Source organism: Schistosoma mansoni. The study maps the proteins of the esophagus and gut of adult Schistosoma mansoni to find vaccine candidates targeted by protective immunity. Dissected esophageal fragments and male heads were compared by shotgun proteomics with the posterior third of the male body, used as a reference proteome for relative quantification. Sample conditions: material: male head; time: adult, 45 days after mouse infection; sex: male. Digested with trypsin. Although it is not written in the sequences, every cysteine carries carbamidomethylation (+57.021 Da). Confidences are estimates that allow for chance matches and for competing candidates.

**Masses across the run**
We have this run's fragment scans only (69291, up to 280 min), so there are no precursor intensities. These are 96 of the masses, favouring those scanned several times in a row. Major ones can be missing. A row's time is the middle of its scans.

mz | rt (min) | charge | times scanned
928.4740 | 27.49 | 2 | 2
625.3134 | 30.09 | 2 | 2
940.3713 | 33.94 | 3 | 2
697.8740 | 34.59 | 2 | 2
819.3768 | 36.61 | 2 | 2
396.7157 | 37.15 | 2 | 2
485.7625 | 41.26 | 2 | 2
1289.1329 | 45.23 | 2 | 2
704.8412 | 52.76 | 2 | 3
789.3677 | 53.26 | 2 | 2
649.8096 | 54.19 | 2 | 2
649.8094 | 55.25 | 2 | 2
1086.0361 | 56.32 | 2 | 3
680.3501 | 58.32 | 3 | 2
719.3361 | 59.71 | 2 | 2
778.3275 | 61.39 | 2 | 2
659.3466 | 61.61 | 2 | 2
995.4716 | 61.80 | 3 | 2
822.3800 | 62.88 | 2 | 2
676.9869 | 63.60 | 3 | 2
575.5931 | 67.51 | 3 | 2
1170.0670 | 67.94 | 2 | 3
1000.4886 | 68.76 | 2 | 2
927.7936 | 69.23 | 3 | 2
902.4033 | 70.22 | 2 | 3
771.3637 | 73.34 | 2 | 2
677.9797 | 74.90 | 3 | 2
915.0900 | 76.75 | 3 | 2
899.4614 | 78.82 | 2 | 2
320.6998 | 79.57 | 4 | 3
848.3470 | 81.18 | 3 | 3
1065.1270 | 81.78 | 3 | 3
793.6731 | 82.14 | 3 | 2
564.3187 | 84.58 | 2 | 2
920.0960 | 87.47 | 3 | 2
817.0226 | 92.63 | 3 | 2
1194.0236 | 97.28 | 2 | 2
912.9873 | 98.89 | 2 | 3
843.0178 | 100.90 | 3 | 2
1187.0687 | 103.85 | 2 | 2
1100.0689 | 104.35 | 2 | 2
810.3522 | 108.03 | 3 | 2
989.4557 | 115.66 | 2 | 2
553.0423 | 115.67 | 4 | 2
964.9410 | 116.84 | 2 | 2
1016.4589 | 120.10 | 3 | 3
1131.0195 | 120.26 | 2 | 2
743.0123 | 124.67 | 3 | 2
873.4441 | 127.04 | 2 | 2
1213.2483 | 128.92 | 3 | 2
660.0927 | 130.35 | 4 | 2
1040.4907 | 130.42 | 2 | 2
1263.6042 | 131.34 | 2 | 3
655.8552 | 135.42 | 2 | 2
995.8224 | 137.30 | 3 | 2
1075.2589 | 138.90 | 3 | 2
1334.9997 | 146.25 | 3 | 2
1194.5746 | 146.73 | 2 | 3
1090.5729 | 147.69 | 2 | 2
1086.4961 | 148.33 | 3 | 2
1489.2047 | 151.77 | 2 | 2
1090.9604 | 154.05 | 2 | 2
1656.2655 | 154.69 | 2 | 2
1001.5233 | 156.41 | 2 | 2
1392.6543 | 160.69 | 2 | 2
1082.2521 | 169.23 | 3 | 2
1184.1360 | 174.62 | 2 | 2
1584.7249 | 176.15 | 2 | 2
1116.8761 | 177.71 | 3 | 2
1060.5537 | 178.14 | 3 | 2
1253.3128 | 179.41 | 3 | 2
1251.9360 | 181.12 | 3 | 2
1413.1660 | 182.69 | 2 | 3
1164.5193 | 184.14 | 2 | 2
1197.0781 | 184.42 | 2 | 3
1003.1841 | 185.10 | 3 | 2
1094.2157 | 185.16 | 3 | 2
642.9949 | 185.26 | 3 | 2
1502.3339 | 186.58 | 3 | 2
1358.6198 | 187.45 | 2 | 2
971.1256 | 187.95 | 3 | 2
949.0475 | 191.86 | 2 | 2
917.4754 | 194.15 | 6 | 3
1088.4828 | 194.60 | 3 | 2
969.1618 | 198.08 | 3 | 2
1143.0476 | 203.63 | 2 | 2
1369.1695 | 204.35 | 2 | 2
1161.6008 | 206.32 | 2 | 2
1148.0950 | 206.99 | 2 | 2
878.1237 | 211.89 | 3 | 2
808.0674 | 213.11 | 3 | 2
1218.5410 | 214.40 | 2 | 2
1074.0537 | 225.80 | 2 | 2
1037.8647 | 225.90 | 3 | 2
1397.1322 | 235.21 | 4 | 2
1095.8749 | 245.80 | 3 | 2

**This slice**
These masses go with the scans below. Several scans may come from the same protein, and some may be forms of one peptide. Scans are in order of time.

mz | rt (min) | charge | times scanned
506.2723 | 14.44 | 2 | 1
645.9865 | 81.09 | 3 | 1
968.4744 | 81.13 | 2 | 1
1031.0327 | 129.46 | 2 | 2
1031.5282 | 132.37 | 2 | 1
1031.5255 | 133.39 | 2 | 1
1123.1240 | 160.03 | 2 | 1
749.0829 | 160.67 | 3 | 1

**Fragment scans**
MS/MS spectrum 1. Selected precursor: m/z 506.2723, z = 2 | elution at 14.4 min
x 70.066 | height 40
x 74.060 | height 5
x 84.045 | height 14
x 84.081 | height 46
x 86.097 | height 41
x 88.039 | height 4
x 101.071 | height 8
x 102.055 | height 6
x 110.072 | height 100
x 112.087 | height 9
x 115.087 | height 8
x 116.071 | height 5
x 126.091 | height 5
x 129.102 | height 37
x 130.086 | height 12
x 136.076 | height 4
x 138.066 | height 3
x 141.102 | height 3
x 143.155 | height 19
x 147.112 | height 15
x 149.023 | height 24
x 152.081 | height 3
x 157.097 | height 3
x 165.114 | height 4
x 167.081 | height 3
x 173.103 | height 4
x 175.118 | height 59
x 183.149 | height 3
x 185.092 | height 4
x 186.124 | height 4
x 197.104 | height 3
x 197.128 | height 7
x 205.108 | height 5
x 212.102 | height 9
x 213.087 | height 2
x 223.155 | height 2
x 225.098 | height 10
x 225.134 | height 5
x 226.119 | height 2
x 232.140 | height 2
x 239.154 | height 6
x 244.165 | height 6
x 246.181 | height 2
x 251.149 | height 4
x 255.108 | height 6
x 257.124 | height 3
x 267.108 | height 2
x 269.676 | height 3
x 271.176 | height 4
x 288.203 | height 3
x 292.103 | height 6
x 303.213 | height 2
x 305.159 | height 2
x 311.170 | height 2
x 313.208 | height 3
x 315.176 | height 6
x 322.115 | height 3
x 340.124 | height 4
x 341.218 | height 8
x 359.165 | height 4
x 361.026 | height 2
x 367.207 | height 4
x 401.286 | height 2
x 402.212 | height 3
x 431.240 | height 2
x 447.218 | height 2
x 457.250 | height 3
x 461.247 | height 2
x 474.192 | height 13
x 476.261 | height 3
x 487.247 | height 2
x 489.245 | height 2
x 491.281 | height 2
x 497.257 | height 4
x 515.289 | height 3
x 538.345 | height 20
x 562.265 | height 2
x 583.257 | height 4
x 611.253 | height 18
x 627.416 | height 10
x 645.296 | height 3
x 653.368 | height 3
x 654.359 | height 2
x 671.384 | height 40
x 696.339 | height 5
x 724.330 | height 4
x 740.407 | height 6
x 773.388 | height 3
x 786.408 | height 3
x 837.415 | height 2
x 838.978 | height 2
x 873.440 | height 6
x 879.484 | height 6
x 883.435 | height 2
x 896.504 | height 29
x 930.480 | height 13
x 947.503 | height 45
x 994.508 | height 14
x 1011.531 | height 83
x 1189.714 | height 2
First choice: DRSDHIIR
ID confidence: 0.99
Annotated peaks:
86.097: Imm-L/I
88.039: a1
110.072: Imm-H
112.087: Imm-R-NH3
175.118: y1
255.108: b2-NH3
269.676: y4²⁺
271.176: y2-NH3
288.203: y2
322.115: internal SDH-H2O
340.124: internal SDH
359.165: b3
401.286: y3
474.192: b4
497.257: prec-H2O²⁺
538.345: y4
583.257: a5
611.253: b5
653.368: y5
696.339: a6
724.330: b6
740.407: y6
837.415: b7
879.484: y7-NH3
896.504: y7
1011.531: prec

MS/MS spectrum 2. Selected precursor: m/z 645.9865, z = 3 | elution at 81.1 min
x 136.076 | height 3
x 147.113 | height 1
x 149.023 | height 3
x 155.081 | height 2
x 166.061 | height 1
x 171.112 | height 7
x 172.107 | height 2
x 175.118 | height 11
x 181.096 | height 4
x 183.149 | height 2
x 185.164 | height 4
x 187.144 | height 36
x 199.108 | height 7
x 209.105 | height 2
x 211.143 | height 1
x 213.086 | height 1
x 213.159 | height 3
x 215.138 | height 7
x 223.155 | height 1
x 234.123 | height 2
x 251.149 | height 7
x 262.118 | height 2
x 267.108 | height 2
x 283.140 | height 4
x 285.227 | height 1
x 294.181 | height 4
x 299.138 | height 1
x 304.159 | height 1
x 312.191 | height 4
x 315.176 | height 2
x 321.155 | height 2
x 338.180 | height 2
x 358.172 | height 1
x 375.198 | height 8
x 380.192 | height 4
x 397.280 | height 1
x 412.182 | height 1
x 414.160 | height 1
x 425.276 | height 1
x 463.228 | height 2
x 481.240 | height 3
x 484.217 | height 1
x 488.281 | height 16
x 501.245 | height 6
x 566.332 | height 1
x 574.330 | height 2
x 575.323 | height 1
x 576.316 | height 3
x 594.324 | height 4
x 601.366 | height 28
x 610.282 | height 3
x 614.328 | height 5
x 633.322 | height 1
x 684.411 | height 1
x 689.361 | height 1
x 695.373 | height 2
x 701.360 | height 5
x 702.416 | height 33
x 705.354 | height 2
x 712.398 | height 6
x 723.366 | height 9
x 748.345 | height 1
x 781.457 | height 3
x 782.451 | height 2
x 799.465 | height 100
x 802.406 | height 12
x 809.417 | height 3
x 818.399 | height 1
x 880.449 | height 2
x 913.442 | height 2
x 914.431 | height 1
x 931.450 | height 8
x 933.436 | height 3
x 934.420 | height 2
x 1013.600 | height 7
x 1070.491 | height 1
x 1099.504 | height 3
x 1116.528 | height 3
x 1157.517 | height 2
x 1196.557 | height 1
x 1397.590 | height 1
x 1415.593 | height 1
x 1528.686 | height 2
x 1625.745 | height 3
First choice: LHETLEPGQETSLYYR
ID confidence: 0.99
Annotated peaks:
136.076: Imm-Y
175.118: y1
223.155: a2
251.149: b2
283.140: internal PGQ
321.155: y2-NH3
338.180: y2
380.192: b3
412.182: internal EPGQ
463.228: b4-H2O
481.240: b4
484.217: y3-NH3
501.245: y3
566.332: a5
576.316: b5-H2O
594.324: b5
614.328: y4
695.373: a6
701.360: y5
705.354: b6-H2O
723.366: b6
802.406: y6
913.442: y7-H2O
914.431: y7-NH3
931.450: y7
1099.504: y9-NH3
1116.528: y9
1196.557: y10-NH3

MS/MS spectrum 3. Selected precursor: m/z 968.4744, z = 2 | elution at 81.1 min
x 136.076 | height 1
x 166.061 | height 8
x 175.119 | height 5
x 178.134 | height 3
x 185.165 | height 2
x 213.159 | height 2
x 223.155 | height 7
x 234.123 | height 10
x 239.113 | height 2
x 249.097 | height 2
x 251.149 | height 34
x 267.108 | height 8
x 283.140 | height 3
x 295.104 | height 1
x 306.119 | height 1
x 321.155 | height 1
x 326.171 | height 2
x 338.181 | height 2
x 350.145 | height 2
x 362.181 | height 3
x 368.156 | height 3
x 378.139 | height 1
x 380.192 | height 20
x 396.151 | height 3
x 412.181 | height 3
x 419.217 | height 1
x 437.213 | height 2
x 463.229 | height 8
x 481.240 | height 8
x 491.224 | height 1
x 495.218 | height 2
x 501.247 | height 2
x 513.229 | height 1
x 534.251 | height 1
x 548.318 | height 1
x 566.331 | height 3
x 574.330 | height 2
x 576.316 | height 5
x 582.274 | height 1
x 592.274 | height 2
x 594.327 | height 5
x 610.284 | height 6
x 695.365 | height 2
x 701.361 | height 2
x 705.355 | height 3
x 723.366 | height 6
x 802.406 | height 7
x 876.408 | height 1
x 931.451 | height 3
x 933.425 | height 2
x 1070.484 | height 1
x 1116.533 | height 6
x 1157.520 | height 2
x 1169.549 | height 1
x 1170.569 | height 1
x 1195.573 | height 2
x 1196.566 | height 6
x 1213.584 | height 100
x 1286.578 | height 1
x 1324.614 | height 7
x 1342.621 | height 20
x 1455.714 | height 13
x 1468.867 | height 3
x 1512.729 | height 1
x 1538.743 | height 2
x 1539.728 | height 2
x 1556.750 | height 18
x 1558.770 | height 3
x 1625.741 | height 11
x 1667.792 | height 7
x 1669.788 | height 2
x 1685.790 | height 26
The same neutral mass as scan 2, at another charge and at about the same time. Recurring here: that scan's b6, y1, y2, y3, y5, y6, y7 and y9.
First choice: LHETLEPGQETSLYYR
ID confidence: 0.99
Annotated peaks:
136.076: Imm-Y
175.119: y1
223.155: a2
239.113: internal HE-CO
249.097: internal HE-H2O
251.149: b2
267.108: internal HE
283.140: internal PGQ
321.155: y2-NH3
338.181: y2
350.145: internal HET-H2O
362.181: b3-H2O
368.156: internal HET
380.192: b3
412.181: internal EPGQ
463.229: b4-H2O
481.240: b4
501.247: y3
513.229: internal PGQET
566.331: a5
576.316: b5-H2O
594.327: b5
701.361: y5
705.355: b6-H2O
723.366: b6
802.406: y6
931.451: y7
1116.533: y9
1195.573: y10-H2O
1196.566: y10-NH3
1213.584: y10
1324.614: y11-H2O
1342.621: y11
1455.714: y12
1538.743: y13-H2O
1539.728: y13-NH3
1556.750: y13
1667.792: y14-H2O
1685.790: y14
Another precursor seems to contribute: VIVPLEESHDEDAQLSR (2+, m/z 968.98): b2 213.159, y5 574.330, y8 933.425, y9 1070.484, y10 1157.520, y14 1625.741

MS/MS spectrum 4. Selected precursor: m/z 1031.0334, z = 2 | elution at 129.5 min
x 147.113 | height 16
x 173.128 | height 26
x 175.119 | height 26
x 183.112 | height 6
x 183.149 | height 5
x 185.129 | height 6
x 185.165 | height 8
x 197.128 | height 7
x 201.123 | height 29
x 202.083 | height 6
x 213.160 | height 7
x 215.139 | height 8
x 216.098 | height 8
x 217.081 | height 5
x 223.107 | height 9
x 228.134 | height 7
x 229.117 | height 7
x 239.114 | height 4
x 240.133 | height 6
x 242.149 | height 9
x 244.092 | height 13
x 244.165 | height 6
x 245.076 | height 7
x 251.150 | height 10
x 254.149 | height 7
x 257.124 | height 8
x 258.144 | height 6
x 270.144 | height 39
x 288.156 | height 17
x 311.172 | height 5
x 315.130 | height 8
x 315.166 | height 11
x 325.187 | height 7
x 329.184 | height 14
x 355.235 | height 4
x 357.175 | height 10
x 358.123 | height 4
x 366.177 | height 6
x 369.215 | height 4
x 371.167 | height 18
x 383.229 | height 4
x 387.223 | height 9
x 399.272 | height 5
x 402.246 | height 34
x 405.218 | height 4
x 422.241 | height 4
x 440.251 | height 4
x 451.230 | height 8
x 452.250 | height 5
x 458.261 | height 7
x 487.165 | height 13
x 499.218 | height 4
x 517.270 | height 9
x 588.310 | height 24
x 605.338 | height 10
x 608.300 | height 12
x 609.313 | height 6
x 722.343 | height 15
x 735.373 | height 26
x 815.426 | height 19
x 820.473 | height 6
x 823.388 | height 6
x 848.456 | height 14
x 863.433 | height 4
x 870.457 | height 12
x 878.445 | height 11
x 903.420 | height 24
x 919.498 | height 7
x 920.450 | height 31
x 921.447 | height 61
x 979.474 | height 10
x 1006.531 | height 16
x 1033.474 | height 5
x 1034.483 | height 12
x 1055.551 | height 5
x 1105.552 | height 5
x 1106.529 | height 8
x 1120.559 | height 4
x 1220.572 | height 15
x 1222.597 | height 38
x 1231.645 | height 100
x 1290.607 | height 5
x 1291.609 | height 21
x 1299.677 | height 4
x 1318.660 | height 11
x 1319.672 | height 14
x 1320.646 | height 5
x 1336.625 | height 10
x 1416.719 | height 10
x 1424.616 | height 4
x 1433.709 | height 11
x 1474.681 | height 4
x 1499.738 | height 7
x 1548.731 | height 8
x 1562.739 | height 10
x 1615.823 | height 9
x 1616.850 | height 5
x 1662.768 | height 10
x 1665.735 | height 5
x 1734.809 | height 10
First choice: ISSLVASLANANPTNGEQFK
ID confidence: 0.99
Annotated peaks:
147.113: y1
173.128: a2
183.112: b2-H2O
201.123: b2
240.133: internal VAS-H2O
257.124: internal ANA
258.144: internal VAS
270.144: b3-H2O
288.156: b3
315.130: internal GEQ
371.167: internal ANAN
383.229: b4-H2O
387.223: internal SSLV
405.218: y3-NH3
422.241: y3
499.218: internal PTNGE
608.300: y5
722.343: y6
823.388: y7
878.445: y17-H2O²⁺
903.420: y8-NH3
920.450: y8
1034.483: y9
1290.607: y12

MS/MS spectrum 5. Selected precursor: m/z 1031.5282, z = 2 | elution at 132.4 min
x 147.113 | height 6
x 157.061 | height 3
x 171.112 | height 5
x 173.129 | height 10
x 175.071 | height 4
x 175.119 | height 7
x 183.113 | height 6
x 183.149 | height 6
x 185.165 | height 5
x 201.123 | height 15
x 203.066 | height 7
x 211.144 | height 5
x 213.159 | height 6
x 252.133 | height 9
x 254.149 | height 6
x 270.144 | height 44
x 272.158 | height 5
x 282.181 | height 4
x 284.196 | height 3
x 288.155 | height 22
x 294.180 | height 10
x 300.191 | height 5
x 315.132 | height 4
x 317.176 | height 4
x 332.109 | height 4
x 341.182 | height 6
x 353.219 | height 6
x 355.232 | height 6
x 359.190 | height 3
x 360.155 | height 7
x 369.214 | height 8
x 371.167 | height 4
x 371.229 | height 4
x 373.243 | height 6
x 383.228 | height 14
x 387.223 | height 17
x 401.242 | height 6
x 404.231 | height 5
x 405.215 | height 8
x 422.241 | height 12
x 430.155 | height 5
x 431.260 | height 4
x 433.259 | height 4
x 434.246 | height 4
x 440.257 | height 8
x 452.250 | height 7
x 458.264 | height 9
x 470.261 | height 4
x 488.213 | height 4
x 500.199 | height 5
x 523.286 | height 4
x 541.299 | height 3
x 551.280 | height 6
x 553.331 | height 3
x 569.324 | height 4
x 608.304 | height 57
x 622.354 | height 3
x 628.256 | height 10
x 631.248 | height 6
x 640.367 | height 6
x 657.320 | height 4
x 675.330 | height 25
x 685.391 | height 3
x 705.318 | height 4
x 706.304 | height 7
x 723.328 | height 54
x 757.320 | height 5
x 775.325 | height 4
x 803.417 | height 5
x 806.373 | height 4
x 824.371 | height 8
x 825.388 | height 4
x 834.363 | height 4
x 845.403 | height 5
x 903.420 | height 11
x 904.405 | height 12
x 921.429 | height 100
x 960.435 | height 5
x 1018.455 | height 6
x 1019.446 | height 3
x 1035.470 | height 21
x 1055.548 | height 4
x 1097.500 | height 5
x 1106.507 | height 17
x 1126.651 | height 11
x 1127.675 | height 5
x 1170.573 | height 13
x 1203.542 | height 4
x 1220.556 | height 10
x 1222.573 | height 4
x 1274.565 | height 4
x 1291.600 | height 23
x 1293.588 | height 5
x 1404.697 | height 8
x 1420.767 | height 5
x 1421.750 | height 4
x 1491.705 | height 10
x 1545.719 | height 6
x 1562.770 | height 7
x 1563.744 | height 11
Relative to scan 4, the neutral mass is about 0.99 Da heavier. Recurring here: scan 4's b2, b3, y1, y3 and y5. Shifted by that mass: scan 4's y6 to 723.328, y7 to 824.371, y8 to 921.429, y9 to 1035.470, y12 to 1291.600.
First choice: ISSLVASLANANPTN(deam)GEQFK
ID confidence: 0.99
Annotated peaks:
147.113: y1
157.061: internal SS-H2O
171.112: internal VA
173.129: a2
175.071: internal SS
183.113: b2-H2O
185.165: internal LV-CO
201.123: b2
213.159: internal LV
254.149: internal ASL-H2O
270.144: b3-H2O
272.158: internal ASL
282.181: internal SLV-H2O
284.196: internal LVA
288.155: b3
294.180: y2
300.191: internal SLV
315.132: internal GEQ
371.167: internal ANAN
371.229: internal SLVA
373.243: a4
383.228: b4-H2O
387.223: internal SSLV
401.242: b4
404.231: y3-H2O
405.215: y3-NH3
422.241: y3
430.155: internal N(deam)GEQ
500.199: internal PTN(deam)GE
551.280: y4
553.331: b6-H2O
608.304: y5
628.256: internal PTN(deam)GEQ
640.367: b7-H2O
705.318: y6-H2O
706.304: y6-NH3
723.328: y6
806.373: y7-H2O
824.371: y7
903.420: y8-H2O
904.405: y8-NH3
921.429: y8
1018.455: y9-NH3
1035.470: y9
1106.507: y10
1203.542: y11-NH3
1220.556: y11
1274.565: y12-NH3
1291.600: y12
1404.697: y13
1491.705: y14
1545.719: y15-NH3

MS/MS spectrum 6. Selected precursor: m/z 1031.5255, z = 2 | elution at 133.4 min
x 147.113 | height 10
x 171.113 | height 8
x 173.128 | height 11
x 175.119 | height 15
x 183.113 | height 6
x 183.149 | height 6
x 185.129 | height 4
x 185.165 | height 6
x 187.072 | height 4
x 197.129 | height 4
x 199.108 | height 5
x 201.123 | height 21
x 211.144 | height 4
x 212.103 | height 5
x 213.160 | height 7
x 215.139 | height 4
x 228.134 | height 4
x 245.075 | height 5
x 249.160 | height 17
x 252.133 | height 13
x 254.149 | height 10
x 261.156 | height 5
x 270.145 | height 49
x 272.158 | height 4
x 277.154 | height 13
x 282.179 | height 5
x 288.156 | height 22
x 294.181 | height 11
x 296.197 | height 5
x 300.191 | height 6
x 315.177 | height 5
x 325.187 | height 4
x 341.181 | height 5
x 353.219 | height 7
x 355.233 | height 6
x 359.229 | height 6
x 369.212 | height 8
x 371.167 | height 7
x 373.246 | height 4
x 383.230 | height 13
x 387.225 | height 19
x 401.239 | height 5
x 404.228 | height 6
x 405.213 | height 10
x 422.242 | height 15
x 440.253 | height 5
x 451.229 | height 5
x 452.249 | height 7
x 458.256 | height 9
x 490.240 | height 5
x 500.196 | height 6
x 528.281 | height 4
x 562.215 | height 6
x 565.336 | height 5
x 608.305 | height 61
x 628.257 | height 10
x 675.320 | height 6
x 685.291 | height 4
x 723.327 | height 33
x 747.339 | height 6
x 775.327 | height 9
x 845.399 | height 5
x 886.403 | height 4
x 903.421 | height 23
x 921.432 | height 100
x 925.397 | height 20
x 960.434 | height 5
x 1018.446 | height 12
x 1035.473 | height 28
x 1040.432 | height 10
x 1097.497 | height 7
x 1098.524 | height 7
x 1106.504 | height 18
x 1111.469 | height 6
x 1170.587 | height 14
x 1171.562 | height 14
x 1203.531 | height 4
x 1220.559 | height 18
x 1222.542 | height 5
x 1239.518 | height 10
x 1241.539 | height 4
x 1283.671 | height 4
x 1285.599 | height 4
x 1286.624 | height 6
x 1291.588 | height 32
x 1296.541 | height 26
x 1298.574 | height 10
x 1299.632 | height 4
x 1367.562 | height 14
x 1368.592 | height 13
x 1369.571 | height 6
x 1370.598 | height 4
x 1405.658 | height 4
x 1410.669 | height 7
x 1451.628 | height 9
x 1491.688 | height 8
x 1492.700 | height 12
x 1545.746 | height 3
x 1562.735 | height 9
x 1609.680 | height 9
The same precursor as scan 5. Recurring here: scan 5's y5, y6, y8, y9, y10, y11, y12 and y14.
First choice: ISSLVASLANANPTN(deam)GEQFK
ID confidence: 0.99
Annotated peaks:
147.113: y1
171.113: internal VA
173.128: a2
183.113: b2-H2O
185.129: internal LA
185.165: internal LV-CO
187.072: internal GE
199.108: internal PT
201.123: b2
212.103: internal NP
213.160: internal LV
254.149: internal ASL-H2O
270.145: b3-H2O
272.158: internal ASL
277.154: y2-NH3
282.179: internal SLV-H2O
288.156: b3
294.181: y2
300.191: internal SLV
371.167: internal ANAN
373.246: a4
383.230: b4-H2O
387.225: internal SSLV
401.239: b4
404.228: y3-H2O
405.213: y3-NH3
422.242: y3
500.196: internal PTN(deam)GE
608.305: y5
628.257: internal PTN(deam)GEQ
723.327: y6
903.421: y8-H2O
921.432: y8
1018.446: y9-NH3
1035.473: y9
1106.504: y10
1203.531: y11-NH3
1220.559: y11
1291.588: y12
1491.688: y14
1492.700: y14 isotope
1562.735: y15

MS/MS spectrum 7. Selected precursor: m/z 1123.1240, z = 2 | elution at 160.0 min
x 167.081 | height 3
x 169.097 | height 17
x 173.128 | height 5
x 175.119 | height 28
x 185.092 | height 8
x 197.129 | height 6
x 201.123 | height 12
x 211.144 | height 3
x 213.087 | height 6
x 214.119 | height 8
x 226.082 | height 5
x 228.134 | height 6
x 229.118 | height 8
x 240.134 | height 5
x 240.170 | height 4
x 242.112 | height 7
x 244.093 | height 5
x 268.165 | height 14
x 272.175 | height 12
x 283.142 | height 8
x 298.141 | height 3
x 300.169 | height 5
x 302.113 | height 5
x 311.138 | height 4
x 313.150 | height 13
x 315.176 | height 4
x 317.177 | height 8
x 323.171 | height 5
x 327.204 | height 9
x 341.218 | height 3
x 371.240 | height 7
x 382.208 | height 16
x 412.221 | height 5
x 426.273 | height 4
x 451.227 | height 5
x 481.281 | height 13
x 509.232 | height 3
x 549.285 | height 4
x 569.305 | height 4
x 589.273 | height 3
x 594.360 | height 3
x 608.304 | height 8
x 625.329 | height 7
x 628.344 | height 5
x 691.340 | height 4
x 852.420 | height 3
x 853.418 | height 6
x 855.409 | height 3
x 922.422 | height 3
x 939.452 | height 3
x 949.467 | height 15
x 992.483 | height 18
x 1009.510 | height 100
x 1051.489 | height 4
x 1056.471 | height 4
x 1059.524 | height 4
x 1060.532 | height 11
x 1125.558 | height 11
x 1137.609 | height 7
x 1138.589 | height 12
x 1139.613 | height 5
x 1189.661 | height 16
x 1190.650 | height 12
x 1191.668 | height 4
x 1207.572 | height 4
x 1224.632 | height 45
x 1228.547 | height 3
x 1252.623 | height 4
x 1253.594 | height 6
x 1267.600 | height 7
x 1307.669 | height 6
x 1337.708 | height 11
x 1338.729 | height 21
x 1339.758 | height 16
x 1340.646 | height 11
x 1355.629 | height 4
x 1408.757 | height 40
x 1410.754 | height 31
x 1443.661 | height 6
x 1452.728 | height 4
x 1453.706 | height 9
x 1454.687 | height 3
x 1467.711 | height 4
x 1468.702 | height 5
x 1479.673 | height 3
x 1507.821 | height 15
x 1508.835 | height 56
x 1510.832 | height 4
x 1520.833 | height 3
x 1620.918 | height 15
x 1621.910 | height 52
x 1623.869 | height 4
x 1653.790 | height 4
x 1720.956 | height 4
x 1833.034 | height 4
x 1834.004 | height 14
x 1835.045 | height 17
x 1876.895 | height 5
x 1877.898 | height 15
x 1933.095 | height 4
First choice: GSPAVNVLVALSKPPYGLYSGR
ID confidence: 0.99
Annotated peaks:
175.119: y1
214.119: a3
242.112: b3
268.165: internal PAV
313.150: b4
327.204: internal NVL
382.208: internal PAVN
412.221: b5
426.273: internal VNVL
509.232: b6-NH3
594.360: internal PAVNVL
608.304: b7-NH3
625.329: b7
691.340: internal PPYGLY
992.483: y9-NH3
1009.510: y9
1137.609: y10
1224.632: y11
1337.708: y12
1408.757: y13
1507.821: y14
1620.918: y15
1834.004: y17
1933.095: y18

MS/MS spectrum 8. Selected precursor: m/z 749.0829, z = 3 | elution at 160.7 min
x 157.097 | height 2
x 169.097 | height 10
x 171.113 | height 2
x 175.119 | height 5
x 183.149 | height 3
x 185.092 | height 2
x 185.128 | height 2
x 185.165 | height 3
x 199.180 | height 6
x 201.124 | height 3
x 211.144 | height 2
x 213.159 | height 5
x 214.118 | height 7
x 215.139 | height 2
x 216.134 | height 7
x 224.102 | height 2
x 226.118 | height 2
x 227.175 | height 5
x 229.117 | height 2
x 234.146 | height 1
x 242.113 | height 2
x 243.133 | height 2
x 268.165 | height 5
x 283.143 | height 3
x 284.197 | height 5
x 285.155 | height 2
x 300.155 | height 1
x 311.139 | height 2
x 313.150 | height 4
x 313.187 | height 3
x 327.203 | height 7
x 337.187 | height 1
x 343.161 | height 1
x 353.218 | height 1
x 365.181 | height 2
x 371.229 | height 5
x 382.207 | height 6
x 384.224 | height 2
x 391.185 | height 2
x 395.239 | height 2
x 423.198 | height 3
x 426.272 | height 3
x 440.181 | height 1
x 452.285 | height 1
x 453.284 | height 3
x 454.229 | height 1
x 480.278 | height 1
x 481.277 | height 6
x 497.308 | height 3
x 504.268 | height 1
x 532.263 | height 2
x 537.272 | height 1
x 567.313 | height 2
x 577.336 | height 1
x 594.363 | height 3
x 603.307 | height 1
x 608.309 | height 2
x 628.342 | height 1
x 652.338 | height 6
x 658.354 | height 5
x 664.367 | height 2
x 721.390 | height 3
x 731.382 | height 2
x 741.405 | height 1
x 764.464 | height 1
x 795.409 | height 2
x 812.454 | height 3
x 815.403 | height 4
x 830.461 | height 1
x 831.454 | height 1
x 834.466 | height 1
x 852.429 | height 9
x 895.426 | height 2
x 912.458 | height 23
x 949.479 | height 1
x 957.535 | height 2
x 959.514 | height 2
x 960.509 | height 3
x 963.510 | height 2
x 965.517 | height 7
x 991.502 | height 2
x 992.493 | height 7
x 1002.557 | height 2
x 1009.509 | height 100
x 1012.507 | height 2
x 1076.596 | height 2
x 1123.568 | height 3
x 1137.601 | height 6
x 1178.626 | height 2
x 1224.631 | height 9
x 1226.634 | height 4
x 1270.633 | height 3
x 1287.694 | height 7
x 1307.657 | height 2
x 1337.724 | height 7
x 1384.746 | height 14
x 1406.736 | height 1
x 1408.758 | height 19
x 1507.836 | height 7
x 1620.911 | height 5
Same neutral mass as scan 7, in a different charge state. Recurring here: scan 7's y1, y9, y10, y11, y12, y13, y14 and y15.
First choice: GSPAVNVLVALSKPPYGLYSGR
ID confidence: 0.99
Annotated peaks:
157.097: internal SP-CO
169.097: internal PA
171.113: internal AV
175.119: y1
185.092: internal SP
185.128: internal AL
185.165: internal VL-CO
201.124: internal LS
213.159: internal VL
214.118: a3
216.134: internal SK
224.102: b3-H2O
242.113: b3
268.165: internal PAV
284.197: internal LVA
285.155: a4
313.150: b4
313.187: internal VNV
327.203: internal NVL
371.229: internal VALS
382.207: internal PAVN
384.224: internal AVNV
426.272: internal VNVL
481.277: internal PAVNV
594.363: internal PAVNVL
608.309: b7-NH3
652.338: y6
721.390: b8-NH3
815.403: y7
895.426: y8-NH3
912.458: y8
991.502: y9-H2O
992.493: y9-NH3
1002.557: y19²⁺
1009.509: y9
1137.601: y10
1224.631: y11
1337.724: y12
1408.758: y13
1507.836: y14
1620.911: y15

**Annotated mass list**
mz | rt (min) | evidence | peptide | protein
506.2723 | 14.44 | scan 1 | DRSDHIIR | Translocon-associated protein subunit alpha (A0A146MID7)
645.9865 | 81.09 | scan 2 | LHETLEPGQETSLYYR | Translocon-associated protein subunit alpha (A0A146MID7)
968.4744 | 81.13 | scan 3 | LHETLEPGQETSLYYR | Translocon-associated protein subunit alpha (A0A146MID7)
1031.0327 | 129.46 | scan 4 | ISSLVASLANANPTNGEQFK | Translocon-associated protein subunit alpha (A0A146MID7)
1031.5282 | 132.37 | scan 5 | ISSLVASLANANPTN(deam)GEQFK | Translocon-associated protein subunit alpha (A0A146MID7)
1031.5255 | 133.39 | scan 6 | ISSLVASLANANPTN(deam)GEQFK | Translocon-associated protein subunit alpha (A0A146MID7)
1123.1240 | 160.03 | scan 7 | GSPAVNVLVALSKPPYGLYSGR | Translocon-associated protein subunit alpha (A0A146MID7)
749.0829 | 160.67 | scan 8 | GSPAVNVLVALSKPPYGLYSGR | Translocon-associated protein subunit alpha (A0A146MID7)

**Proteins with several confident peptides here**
- Scans 1, 2, 3, 4, 5, 6, 7 and 8: 4 peptides of Translocon-associated protein subunit alpha (c7393_g1_i1, A0A146MID7). These scans cover residues 50-71, 81-100, 126-141 and 255-262 of its 268 residues.